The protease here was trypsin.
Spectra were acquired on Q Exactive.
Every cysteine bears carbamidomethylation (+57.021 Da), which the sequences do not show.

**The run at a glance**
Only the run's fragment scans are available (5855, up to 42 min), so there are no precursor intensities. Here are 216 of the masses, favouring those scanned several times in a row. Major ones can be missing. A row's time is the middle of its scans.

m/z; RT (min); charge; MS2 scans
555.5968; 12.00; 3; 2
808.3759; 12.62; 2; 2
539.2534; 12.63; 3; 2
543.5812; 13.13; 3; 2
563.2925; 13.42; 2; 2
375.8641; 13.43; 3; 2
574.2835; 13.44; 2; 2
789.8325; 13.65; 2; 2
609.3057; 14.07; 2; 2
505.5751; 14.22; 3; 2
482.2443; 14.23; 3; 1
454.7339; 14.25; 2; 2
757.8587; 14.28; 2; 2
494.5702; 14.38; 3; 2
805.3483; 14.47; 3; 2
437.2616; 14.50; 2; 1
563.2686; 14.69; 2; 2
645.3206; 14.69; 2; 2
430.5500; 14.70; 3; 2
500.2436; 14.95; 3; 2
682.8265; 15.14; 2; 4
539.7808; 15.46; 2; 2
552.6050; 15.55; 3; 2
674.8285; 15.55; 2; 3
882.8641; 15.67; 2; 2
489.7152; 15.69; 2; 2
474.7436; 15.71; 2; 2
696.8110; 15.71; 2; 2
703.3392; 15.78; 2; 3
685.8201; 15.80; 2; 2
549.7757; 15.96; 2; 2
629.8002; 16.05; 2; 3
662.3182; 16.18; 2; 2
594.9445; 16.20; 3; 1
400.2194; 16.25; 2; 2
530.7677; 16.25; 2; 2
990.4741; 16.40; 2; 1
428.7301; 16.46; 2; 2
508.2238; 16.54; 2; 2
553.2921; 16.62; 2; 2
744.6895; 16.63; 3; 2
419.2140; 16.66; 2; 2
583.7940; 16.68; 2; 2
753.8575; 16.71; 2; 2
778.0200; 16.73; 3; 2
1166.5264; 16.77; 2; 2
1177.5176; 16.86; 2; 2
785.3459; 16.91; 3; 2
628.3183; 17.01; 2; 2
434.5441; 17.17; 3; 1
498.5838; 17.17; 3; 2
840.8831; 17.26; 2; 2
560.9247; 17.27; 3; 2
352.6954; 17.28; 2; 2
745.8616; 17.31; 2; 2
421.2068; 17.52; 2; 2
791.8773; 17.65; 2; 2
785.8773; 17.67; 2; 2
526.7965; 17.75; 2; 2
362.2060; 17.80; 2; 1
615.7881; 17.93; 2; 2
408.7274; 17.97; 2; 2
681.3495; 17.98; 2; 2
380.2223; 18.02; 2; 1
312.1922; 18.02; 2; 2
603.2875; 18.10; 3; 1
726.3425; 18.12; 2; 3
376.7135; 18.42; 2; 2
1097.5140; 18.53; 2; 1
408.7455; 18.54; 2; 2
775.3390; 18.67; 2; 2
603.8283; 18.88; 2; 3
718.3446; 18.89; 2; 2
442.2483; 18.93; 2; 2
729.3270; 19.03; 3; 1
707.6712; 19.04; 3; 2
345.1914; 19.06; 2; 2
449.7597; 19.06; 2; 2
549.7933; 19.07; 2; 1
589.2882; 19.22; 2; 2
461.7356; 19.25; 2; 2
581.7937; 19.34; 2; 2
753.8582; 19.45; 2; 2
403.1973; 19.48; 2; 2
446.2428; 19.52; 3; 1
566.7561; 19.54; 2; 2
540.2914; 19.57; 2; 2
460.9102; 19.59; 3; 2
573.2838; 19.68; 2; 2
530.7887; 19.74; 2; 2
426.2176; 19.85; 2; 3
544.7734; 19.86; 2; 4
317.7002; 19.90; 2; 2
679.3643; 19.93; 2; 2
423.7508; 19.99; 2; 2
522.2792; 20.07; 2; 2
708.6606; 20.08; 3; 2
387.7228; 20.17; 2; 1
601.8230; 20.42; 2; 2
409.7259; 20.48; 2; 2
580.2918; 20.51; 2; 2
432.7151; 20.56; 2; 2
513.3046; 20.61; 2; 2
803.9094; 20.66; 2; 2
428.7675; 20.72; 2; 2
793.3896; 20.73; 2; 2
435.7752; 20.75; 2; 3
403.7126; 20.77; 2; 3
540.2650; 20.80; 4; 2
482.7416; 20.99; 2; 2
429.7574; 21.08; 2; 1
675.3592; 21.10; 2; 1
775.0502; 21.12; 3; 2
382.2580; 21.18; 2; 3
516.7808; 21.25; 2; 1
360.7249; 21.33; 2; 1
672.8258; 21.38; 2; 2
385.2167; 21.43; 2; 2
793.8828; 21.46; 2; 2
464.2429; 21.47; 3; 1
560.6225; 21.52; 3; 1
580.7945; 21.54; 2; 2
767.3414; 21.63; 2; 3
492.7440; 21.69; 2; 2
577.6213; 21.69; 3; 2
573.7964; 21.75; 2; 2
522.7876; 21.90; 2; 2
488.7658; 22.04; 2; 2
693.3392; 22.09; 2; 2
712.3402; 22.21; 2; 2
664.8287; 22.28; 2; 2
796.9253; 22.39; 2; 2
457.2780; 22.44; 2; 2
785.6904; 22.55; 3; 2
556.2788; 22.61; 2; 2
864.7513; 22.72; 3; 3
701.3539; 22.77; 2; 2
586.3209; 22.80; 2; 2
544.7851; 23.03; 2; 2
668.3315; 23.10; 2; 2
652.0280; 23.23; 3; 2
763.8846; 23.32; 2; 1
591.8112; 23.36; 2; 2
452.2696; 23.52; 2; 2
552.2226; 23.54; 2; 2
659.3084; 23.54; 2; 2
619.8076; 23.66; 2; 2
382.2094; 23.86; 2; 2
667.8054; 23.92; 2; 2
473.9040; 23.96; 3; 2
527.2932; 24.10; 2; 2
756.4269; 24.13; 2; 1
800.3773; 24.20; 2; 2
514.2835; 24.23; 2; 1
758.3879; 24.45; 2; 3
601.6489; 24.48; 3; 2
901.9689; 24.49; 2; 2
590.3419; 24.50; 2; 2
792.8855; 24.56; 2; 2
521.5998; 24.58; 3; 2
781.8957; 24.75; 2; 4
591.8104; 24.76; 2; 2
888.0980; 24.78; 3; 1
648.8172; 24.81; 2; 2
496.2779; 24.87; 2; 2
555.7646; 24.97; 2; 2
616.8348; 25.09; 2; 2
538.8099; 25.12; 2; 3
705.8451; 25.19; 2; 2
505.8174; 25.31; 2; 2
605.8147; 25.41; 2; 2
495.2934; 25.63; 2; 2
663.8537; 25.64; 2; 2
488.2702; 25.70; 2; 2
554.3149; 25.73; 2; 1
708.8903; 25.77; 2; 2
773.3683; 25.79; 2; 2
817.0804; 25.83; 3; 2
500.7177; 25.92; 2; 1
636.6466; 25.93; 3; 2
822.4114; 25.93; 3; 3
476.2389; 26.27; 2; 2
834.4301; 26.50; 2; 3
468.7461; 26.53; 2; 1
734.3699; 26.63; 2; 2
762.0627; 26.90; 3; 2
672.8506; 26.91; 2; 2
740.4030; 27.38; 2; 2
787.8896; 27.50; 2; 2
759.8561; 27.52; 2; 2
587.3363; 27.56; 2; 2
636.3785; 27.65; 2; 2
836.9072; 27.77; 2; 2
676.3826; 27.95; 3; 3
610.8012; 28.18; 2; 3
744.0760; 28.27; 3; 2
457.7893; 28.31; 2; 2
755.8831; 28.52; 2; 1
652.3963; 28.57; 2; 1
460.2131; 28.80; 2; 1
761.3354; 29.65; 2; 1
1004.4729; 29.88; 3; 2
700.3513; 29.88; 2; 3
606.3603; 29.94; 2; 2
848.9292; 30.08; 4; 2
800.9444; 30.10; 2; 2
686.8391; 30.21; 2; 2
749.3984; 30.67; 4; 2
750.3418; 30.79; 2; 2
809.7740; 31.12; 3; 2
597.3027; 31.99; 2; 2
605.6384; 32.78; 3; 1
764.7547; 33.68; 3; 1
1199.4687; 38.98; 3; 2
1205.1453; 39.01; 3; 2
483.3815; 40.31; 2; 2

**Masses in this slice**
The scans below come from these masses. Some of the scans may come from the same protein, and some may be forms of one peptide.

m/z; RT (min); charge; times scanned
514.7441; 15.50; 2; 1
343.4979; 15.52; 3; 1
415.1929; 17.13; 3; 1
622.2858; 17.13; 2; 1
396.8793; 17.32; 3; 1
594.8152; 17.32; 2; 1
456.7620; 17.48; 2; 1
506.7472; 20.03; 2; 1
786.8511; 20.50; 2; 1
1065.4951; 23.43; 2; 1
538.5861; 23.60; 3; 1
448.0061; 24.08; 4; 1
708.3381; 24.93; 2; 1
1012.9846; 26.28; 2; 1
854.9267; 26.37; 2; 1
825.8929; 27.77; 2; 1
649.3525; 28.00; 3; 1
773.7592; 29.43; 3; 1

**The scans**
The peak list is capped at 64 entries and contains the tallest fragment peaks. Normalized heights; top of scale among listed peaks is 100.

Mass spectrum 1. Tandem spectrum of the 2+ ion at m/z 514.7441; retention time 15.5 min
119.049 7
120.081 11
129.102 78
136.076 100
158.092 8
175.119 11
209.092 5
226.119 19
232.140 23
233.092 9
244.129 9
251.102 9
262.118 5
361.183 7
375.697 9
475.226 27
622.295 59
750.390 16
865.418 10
Candidates, best first:
* YDKFNEGR	very high, 99%
Fragment ions:
119.049 7 n/a
120.081 11 imm(F)
129.102 78 n/a
136.076 100 imm(Y)
158.092 8 y1-NH3
175.119 11 y1
209.092 5 n/a
226.119 19 n/a
232.140 23 y2
233.092 9 n/a
244.129 9 internal-DK
251.102 9 a2
262.118 5 internal-FN
361.183 7 y3
375.697 9 y6++
475.226 27 y4
622.295 59 y5
750.390 16 y6
865.418 10 y7

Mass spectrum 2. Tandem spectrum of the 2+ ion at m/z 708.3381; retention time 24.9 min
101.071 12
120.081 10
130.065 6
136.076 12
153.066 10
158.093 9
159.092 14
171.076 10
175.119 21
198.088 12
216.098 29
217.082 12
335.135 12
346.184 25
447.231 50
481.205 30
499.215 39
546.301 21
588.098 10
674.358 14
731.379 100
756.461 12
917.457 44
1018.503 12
Candidates, best first:
* (pyro)-QATNTWGQVTGGGR	very high, 99%
Fragment ions:
101.071 12 imm(Q)
120.081 10 n/a
130.065 6 n/a
136.076 12 n/a
153.066 10 n/a
158.093 9 y1-NH3
159.092 14 imm(W)
171.076 10 n/a
175.119 21 y1
198.088 12 internal-TN-H2O
216.098 29 internal-TN
217.082 12 n/a
335.135 12 n/a
346.184 25 y4
447.231 50 y5
481.205 30 b5-H2O
499.215 39 b5
546.301 21 y6
588.098 10 n/a
674.358 14 y7
731.379 100 y8
756.461 12 n/a
917.457 44 y9
1018.503 12 y10

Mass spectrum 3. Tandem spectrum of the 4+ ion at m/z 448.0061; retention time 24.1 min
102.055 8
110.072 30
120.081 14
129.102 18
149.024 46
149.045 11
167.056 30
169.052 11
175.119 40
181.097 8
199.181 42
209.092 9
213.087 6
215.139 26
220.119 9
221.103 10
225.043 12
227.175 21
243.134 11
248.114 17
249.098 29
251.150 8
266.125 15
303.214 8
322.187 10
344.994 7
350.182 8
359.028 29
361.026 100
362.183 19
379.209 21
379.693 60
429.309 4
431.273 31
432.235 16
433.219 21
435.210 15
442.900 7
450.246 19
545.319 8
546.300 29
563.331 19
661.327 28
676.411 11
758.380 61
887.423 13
Candidates, best first:
* QHLALLLLEPDDQKR	very high, 99%
Fragment ions:
102.055 8 imm(E)
110.072 30 imm(H)
120.081 14 n/a
129.102 18 n/a
149.024 46 n/a
149.045 11 n/a
167.056 30 n/a
169.052 11 n/a
175.119 40 y1
181.097 8 n/a
199.181 42 internal-LL-CO
209.092 9 n/a
213.087 6 internal-PD
215.139 26 internal-LE-CO
220.119 9 n/a
221.103 10 n/a
225.043 12 n/a
227.175 21 internal-LL
243.134 11 internal-LE
248.114 17 b2-H2O
249.098 29 b2-NH3
251.150 8 internal-HL
266.125 15 b2
303.214 8 y2
322.187 10 internal-HLA
344.994 7 n/a
350.182 8 n/a
359.028 29 n/a
361.026 100 n/a
362.183 19 b3-NH3
379.209 21 b3
379.693 60 y6++
429.309 4 n/a
431.273 31 y3
432.235 16 b4-H2O
433.219 21 b4-NH3
435.210 15 y7-H2O++
442.900 7 n/a
450.246 19 b4
545.319 8 b5-H2O
546.300 29 y4
563.331 19 b5
661.327 28 y5
676.411 11 b6
758.380 61 y6
887.423 13 y7

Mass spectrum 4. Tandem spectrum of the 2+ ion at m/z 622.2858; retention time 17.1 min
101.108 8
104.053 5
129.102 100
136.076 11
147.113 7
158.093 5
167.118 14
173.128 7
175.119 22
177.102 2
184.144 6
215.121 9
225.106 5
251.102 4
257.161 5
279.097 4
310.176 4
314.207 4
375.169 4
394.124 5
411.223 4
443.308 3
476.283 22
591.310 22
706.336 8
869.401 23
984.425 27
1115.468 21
Candidates, best first:
* KMDYDDTTVR	very high, 99%
Fragment ions:
101.108 8 a1
104.053 5 imm(M)
129.102 100 n/a
136.076 11 imm(Y)
147.113 7 n/a
158.093 5 y1-NH3
167.118 14 n/a
173.128 7 n/a
175.119 22 y1
177.102 2 n/a
184.144 6 n/a
215.121 9 n/a
225.106 5 n/a
251.102 4 internal-DY-CO
257.161 5 y2-NH3
279.097 4 internal-DY
310.176 4 n/a
314.207 4 n/a
375.169 4 b3
394.124 5 internal-DYD
411.223 4 n/a
443.308 3 n/a
476.283 22 y4
591.310 22 y5
706.336 8 y6
869.401 23 y7
984.425 27 y8
1115.468 21 y9

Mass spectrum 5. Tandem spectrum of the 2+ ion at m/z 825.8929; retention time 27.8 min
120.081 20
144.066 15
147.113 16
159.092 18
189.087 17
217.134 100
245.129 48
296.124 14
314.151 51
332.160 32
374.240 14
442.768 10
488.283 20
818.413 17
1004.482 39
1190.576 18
Candidates, best first:
* DTPFSVGESGWNNLK	high, 90%
Fragment ions:
120.081 20 imm(F)
144.066 15 n/a
147.113 16 y1
159.092 18 imm(W)
189.087 17 a2
217.134 100 internal-PF-CO
245.129 48 internal-PF
296.124 14 b3-H2O
314.151 51 internal-PFS-H2O
332.160 32 internal-PFS
374.240 14 y3
442.768 10 n/a
488.283 20 y4
818.413 17 y7
1004.482 39 y9
1190.576 18 y11

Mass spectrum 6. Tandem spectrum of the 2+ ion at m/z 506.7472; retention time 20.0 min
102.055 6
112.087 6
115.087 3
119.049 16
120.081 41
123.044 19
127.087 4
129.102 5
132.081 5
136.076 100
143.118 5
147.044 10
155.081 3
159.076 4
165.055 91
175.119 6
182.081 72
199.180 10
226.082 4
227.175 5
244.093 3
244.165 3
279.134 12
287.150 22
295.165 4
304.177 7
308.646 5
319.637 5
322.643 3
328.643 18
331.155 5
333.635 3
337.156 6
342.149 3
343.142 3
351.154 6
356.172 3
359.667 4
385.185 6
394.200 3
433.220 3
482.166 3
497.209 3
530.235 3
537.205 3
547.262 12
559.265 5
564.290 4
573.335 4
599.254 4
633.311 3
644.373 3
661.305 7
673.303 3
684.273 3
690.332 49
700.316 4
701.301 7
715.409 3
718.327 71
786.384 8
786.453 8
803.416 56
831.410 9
Candidates, best first:
* FRENNGLY	very high, 99%
Fragment ions:
102.055 6 imm(E)
112.087 6 imm(R-NH3)
115.087 3 n/a
119.049 16 n/a
120.081 41 imm(F)
123.044 19 n/a
127.087 4 n/a
129.102 5 n/a
132.081 5 n/a
136.076 100 imm(Y)
143.118 5 n/a
147.044 10 n/a
155.081 3 n/a
159.076 4 n/a
165.055 91 n/a
175.119 6 n/a
182.081 72 y1
199.180 10 n/a
226.082 4 internal-EN-H2O
227.175 5 n/a
244.093 3 internal-EN
244.165 3 n/a
279.134 12 n/a
287.150 22 b2-NH3
295.165 4 y2
304.177 7 b2
308.646 5 n/a
319.637 5 n/a
322.643 3 b5-NH3++
328.643 18 n/a
331.155 5 b5++
333.635 3 n/a
337.156 6 n/a
342.149 3 n/a
343.142 3 n/a
351.154 6 b6-NH3++
356.172 3 n/a
359.667 4 b6++
385.185 6 n/a
394.200 3 n/a
433.220 3 b3
482.166 3 n/a
497.209 3 n/a
530.235 3 b4-NH3
537.205 3 n/a
547.262 12 b4
559.265 5 n/a
564.290 4 n/a
573.335 4 n/a
599.254 4 n/a
633.311 3 a5
644.373 3 n/a
661.305 7 b5
673.303 3 n/a
684.273 3 n/a
690.332 49 a6
700.316 4 b6-H2O
701.301 7 b6-NH3
715.409 3 n/a
718.327 71 b6
786.384 8 n/a
786.453 8 n/a
803.416 56 a7
831.410 9 b7

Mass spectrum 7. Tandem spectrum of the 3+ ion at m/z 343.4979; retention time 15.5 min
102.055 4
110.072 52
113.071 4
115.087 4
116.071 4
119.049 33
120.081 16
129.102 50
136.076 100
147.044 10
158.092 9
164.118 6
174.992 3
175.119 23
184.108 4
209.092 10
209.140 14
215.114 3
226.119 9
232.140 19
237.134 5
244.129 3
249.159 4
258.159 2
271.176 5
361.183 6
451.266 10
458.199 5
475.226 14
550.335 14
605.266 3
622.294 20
The same neutral mass as scan 1, at another charge and at about the same time. Shared peaks include scan 1's y1, y2, y3, y4 and y5.
Candidates, best first:
* YDKFNEGR	very high, 99%
Fragment ions:
102.055 4 imm(E)
110.072 52 n/a
113.071 4 n/a
115.087 4 n/a
116.071 4 n/a
119.049 33 n/a
120.081 16 imm(F)
129.102 50 n/a
136.076 100 imm(Y)
147.044 10 n/a
158.092 9 y1-NH3
164.118 6 n/a
174.992 3 n/a
175.119 23 y1
184.108 4 n/a
209.092 10 n/a
209.140 14 n/a
215.114 3 y2-NH3
226.119 9 n/a
232.140 19 y2
237.134 5 n/a
244.129 3 internal-DK
249.159 4 n/a
258.159 2 n/a
271.176 5 n/a
361.183 6 y3
451.266 10 n/a
458.199 5 y4-NH3
475.226 14 y4
550.335 14 n/a
605.266 3 y5-NH3
622.294 20 y5

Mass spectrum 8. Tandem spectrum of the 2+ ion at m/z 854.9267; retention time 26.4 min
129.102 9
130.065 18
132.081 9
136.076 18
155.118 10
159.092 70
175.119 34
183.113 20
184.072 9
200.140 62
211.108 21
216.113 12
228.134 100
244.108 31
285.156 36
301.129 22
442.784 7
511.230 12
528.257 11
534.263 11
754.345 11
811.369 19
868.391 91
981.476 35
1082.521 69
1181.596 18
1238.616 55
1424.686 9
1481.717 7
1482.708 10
Candidates, best first:
* NLGWGVTLGGGYSNSAR	very high, 99%
Fragment ions:
129.102 9 n/a
130.065 18 n/a
132.081 9 n/a
136.076 18 imm(Y)
155.118 10 n/a
159.092 70 imm(W)
175.119 34 y1
183.113 20 n/a
184.072 9 n/a
200.140 62 a2
211.108 21 b2-NH3
216.113 12 internal-GW-CO
228.134 100 b2
244.108 31 internal-GW
285.156 36 b3
301.129 22 internal-GWG
442.784 7 n/a
511.230 12 b5-NH3
528.257 11 b5
534.263 11 y5
754.345 11 y7
811.369 19 y8
868.391 91 y9
981.476 35 y10
1082.521 69 y11
1181.596 18 y12
1238.616 55 y13
1424.686 9 y14
1481.717 7 y15
1482.708 10 y15 isotope

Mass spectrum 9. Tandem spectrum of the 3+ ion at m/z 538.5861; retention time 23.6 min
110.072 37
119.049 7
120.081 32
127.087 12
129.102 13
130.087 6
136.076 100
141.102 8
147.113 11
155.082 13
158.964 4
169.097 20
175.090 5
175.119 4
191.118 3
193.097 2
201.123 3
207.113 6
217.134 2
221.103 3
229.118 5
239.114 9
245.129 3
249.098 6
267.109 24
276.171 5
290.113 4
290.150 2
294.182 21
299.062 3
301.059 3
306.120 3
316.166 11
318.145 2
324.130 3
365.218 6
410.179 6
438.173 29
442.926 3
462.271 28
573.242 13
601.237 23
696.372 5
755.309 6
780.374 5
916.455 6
Candidates, best first:
* HEGNYPGYSFPAFK	very high, 99%
Fragment ions:
110.072 37 imm(H)
119.049 7 n/a
120.081 32 imm(F)
127.087 12 internal-PG-CO
129.102 13 y1-H2O
130.087 6 y1-NH3
136.076 100 imm(Y)
141.102 8 internal-PA-CO
147.113 11 y1
155.082 13 internal-PG
158.964 4 n/a
169.097 20 internal-PA
175.090 5 n/a
175.119 4 n/a
191.118 3 n/a
193.097 2 n/a
201.123 3 n/a
207.113 6 n/a
217.134 2 internal-FP-CO
221.103 3 n/a
229.118 5 n/a
239.114 9 a2
245.129 3 internal-FP
249.098 6 b2-H2O
267.109 24 b2
276.171 5 y2-H2O
290.113 4 n/a
290.150 2 n/a
294.182 21 y2
299.062 3 n/a
301.059 3 n/a
306.120 3 b3-H2O
316.166 11 internal-FPA
318.145 2 internal-YPG
324.130 3 b3
365.218 6 y3
410.179 6 a4
438.173 29 b4
442.926 3 n/a
462.271 28 y4
573.242 13 a5
601.237 23 b5
696.372 5 y6
755.309 6 b7
780.374 5 n/a
916.455 6 y8

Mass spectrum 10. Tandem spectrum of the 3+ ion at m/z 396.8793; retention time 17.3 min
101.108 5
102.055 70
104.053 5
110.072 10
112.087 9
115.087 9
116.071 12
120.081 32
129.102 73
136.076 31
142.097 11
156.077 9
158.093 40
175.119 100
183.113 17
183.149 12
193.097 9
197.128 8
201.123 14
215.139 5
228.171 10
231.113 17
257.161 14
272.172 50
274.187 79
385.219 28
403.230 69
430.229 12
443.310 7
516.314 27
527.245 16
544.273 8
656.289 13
Candidates, best first:
* KVSDNELEVR	very high, 99%
Fragment ions:
101.108 5 a1
102.055 70 imm(E)
104.053 5 n/a
110.072 10 n/a
112.087 9 imm(R-NH3)
115.087 9 n/a
116.071 12 n/a
120.081 32 n/a
129.102 73 n/a
136.076 31 n/a
142.097 11 n/a
156.077 9 n/a
158.093 40 y1-NH3
175.119 100 y1
183.113 17 n/a
183.149 12 n/a
193.097 9 n/a
197.128 8 n/a
201.123 14 n/a
215.139 5 n/a
228.171 10 b2
231.113 17 n/a
257.161 14 y2-NH3
272.172 50 n/a
274.187 79 y2
385.219 28 y3-H2O
403.230 69 y3
430.229 12 b4
443.310 7 n/a
516.314 27 y4
527.245 16 b5-NH3
544.273 8 b5
656.289 13 b6-NH3

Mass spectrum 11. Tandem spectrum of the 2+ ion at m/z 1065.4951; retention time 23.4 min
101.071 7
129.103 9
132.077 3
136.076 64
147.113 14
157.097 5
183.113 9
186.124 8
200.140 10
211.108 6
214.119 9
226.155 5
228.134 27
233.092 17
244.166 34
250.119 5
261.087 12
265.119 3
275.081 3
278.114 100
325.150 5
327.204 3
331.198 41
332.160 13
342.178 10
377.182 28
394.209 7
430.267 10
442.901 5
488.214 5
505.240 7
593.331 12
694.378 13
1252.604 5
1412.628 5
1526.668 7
Candidates, best first:
* YNVQVNCDDNTITYVSPK	very high, 99%
Fragment ions:
101.071 7 imm(Q)
129.103 9 y1-H2O
132.077 3 n/a
136.076 64 imm(Y)
147.113 14 y1
157.097 5 n/a
183.113 9 n/a
186.124 8 internal-NV-CO
200.140 10 internal-VQ-CO
211.108 6 n/a
214.119 9 internal-NV
226.155 5 y2-H2O
228.134 27 internal-VQ
233.092 17 n/a
244.166 34 y2
250.119 5 a2
261.087 12 b2-NH3
265.119 3 internal-TY
275.081 3 internal-NC
278.114 100 b2
325.150 5 n/a
327.204 3 internal-VQV
331.198 41 y3
332.160 13 n/a
342.178 10 internal-NVQ
377.182 28 b3
394.209 7 n/a
430.267 10 y4
442.901 5 n/a
488.214 5 b4-NH3
505.240 7 b4
593.331 12 y5
694.378 13 y6
1252.604 5 y11
1412.628 5 y12
1526.668 7 y13

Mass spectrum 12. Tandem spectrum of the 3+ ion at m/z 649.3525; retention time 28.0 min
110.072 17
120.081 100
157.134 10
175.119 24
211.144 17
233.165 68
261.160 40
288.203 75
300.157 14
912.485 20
Candidates, best first:
* IFLADTPLYHISATDIR	high, 90%
Fragment ions:
110.072 17 imm(H)
120.081 100 imm(F)
157.134 10 n/a
175.119 24 y1
211.144 17 internal-PL
233.165 68 a2
261.160 40 b2
288.203 75 y2
300.157 14 internal-LAD
912.485 20 y8

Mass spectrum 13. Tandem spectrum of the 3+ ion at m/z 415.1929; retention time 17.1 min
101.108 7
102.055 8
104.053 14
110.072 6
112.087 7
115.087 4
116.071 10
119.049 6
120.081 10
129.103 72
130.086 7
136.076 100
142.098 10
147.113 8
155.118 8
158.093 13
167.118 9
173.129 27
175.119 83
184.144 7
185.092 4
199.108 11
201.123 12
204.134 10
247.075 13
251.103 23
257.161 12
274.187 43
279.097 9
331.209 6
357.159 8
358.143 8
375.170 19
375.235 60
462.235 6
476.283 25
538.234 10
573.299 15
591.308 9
Same neutral mass as scan 4, at another charge and at about the same time. Shared peaks include scan 4's b3, y1, y4 and y5.
Candidates, best first:
* KMDYDDTTVR	very high, 99%
Fragment ions:
101.108 7 a1
102.055 8 n/a
104.053 14 imm(M)
110.072 6 n/a
112.087 7 imm(R-NH3)
115.087 4 n/a
116.071 10 n/a
119.049 6 n/a
120.081 10 n/a
129.103 72 n/a
130.086 7 n/a
136.076 100 imm(Y)
142.098 10 n/a
147.113 8 n/a
155.118 8 n/a
158.093 13 y1-NH3
167.118 9 n/a
173.129 27 internal-TV-CO
175.119 83 y1
184.144 7 n/a
185.092 4 n/a
199.108 11 n/a
201.123 12 internal-TV
204.134 10 n/a
247.075 13 internal-MD
251.103 23 internal-DY-CO
257.161 12 y2-NH3
274.187 43 y2
279.097 9 internal-DY
331.209 6 n/a
357.159 8 b3-H2O
358.143 8 b3-NH3
375.170 19 b3
375.235 60 y3
462.235 6 n/a
476.283 25 y4
538.234 10 b4
573.299 15 y5-H2O
591.308 9 y5

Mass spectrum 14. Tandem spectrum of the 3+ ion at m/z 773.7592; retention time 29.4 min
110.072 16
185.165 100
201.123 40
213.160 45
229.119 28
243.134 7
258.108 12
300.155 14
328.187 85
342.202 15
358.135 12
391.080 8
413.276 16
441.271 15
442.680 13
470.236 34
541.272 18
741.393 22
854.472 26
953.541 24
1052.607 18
Candidates, best first:
* VIDIIEGAVNNEVVLSLAHGEK	high, 90%
Fragment ions:
110.072 16 imm(H)
185.165 100 a2
201.123 40 internal-LS
213.160 45 b2
229.119 28 internal-ID
243.134 7 internal-IE
258.108 12 internal-EGA
300.155 14 internal-IEG
328.187 85 b3
342.202 15 internal-IDI
358.135 12 internal-NNE
391.080 8 n/a
413.276 16 a4
441.271 15 b4
442.680 13 n/a
470.236 34 y4
541.272 18 y5
741.393 22 y7
854.472 26 y8
953.541 24 y9
1052.607 18 y10

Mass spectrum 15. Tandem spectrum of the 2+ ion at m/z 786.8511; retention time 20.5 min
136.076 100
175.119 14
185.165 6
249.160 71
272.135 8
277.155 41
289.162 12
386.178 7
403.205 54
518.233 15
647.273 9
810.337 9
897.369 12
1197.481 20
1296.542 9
Candidates, best first:
* YLVGNESYEN(deam)NNR	moderate, 80%
* YLVGNESYENN(deam)NR	very low, 15%
These differ only in where the modification sits.
Fragment ions for the leading candidate:
136.076 100 imm(Y)
175.119 14 y1
185.165 6 n/a
249.160 71 a2
272.135 8 y2-NH3
277.155 41 b2
289.162 12 y2
386.178 7 y3-NH3
403.205 54 y3
518.233 15 y4
647.273 9 y5
810.337 9 y6
897.369 12 y7
1197.481 20 y10
1296.542 9 y11

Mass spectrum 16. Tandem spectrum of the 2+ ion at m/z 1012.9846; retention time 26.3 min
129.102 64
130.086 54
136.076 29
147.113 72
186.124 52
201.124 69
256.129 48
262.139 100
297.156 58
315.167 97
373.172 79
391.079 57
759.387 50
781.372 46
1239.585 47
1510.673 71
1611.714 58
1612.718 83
Candidates, best first:
* LSNVTGYAFYQPASIEDK with a sodium ion in place of a proton (+21.982 Da) (unlocalised)	low, 40%
* another sequence or form	low, 60%
Fragment ions:
129.102 64 y1-H2O
130.086 54 y1-NH3
136.076 29 imm(Y)
147.113 72 y1
186.124 52 n/a
201.124 69 b2
256.129 48 internal-PAS
262.139 100 y2
297.156 58 b3-H2O
315.167 97 b3
373.172 79 n/a
391.079 57 n/a
759.387 50 n/a
781.372 46 y7
1239.585 47 n/a
1510.673 71 y13
1611.714 58 y14
1612.718 83 y14 isotope

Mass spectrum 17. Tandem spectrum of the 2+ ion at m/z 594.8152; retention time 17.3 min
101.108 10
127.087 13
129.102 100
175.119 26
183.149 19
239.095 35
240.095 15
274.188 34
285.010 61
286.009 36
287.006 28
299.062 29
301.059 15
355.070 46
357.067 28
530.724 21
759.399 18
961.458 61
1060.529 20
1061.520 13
Candidates, best first:
* KVSDNELEVR	very high, 99%
Fragment ions:
101.108 10 a1
127.087 13 n/a
129.102 100 n/a
175.119 26 y1
183.149 19 n/a
239.095 35 n/a
240.095 15 n/a
274.188 34 y2
285.010 61 n/a
286.009 36 n/a
287.006 28 n/a
299.062 29 n/a
301.059 15 n/a
355.070 46 n/a
357.067 28 n/a
530.724 21 n/a
759.399 18 y6
961.458 61 y8
1060.529 20 y9
1061.520 13 n/a

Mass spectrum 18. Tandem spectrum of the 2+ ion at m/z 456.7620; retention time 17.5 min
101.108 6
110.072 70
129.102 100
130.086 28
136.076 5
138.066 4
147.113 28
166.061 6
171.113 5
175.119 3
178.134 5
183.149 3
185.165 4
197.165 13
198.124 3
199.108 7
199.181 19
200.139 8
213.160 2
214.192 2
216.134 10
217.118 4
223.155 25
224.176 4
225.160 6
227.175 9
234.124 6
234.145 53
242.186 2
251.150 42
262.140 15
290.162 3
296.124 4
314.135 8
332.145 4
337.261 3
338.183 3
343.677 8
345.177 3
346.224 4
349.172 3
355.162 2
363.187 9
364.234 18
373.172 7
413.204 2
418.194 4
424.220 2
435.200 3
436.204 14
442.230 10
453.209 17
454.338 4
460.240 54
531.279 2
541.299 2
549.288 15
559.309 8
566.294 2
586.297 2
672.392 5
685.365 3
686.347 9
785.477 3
Candidates, best first:
* ILHLSDSK	very high, 99%
Fragment ions:
101.108 6 imm(K)
110.072 70 imm(H)
129.102 100 y1-H2O
130.086 28 y1-NH3
136.076 5 n/a
138.066 4 n/a
147.113 28 y1
166.061 6 n/a
171.113 5 n/a
175.119 3 n/a
178.134 5 n/a
183.149 3 n/a
185.165 4 n/a
197.165 13 n/a
198.124 3 n/a
199.108 7 n/a
199.181 19 a2
200.139 8 n/a
213.160 2 n/a
214.192 2 n/a
216.134 10 y2-H2O
217.118 4 y2-NH3
223.155 25 internal-LH-CO
224.176 4 n/a
225.160 6 n/a
227.175 9 b2
234.124 6 n/a
234.145 53 y2
242.186 2 n/a
251.150 42 internal-LH
262.140 15 n/a
290.162 3 n/a
296.124 4 n/a
314.135 8 n/a
332.145 4 y3-NH3
337.261 3 n/a
338.183 3 internal-HLS
343.677 8 y6++
345.177 3 n/a
346.224 4 b3-H2O
349.172 3 y3
355.162 2 n/a
363.187 9 n/a
364.234 18 b3
373.172 7 n/a
413.204 2 n/a
418.194 4 y4-H2O
424.220 2 n/a
435.200 3 n/a
436.204 14 y4
442.230 10 n/a
453.209 17 internal-HLSD
454.338 4 n/a
460.240 54 n/a
531.279 2 y5-H2O
541.299 2 n/a
549.288 15 y5
559.309 8 n/a
566.294 2 n/a
586.297 2 n/a
672.392 5 n/a
685.365 3 n/a
686.347 9 y6
785.477 3 n/a
Probably mixed in: KLIVPTDK [z=2] - b2 242.186, y2 262.140, y3 363.187, b4 454.338, y4 460.240, y5 559.309, y6 672.392, y7 785.477

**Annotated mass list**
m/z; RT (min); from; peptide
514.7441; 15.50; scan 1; YDKFNEGR
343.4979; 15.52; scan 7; YDKFNEGR
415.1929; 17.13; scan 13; KMDYDDTTVR
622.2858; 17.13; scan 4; KMDYDDTTVR
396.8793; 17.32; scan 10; KVSDNELEVR
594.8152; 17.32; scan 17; KVSDNELEVR
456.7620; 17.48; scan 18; ILHLSDSK
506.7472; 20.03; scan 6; FRENNGLY
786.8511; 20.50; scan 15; YLVGNESYEN(deam)NNR (site uncertain)
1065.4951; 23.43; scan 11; YNVQVNCDDNTITYVSPK
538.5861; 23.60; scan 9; HEGNYPGYSFPAFK
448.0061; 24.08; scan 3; QHLALLLLEPDDQKR
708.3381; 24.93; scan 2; (pyro)-QATNTWGQVTGGGR
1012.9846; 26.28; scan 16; LSNVTGYAFYQPASIEDK with a sodium ion in place of a proton (+21.982 Da) (unlocalised) (only a guess)
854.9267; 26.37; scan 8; NLGWGVTLGGGYSNSAR
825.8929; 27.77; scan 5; DTPFSVGESGWNNLK
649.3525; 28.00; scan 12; IFLADTPLYHISATDIR
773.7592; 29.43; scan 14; VIDIIEGAVNNEVVLSLAHGEK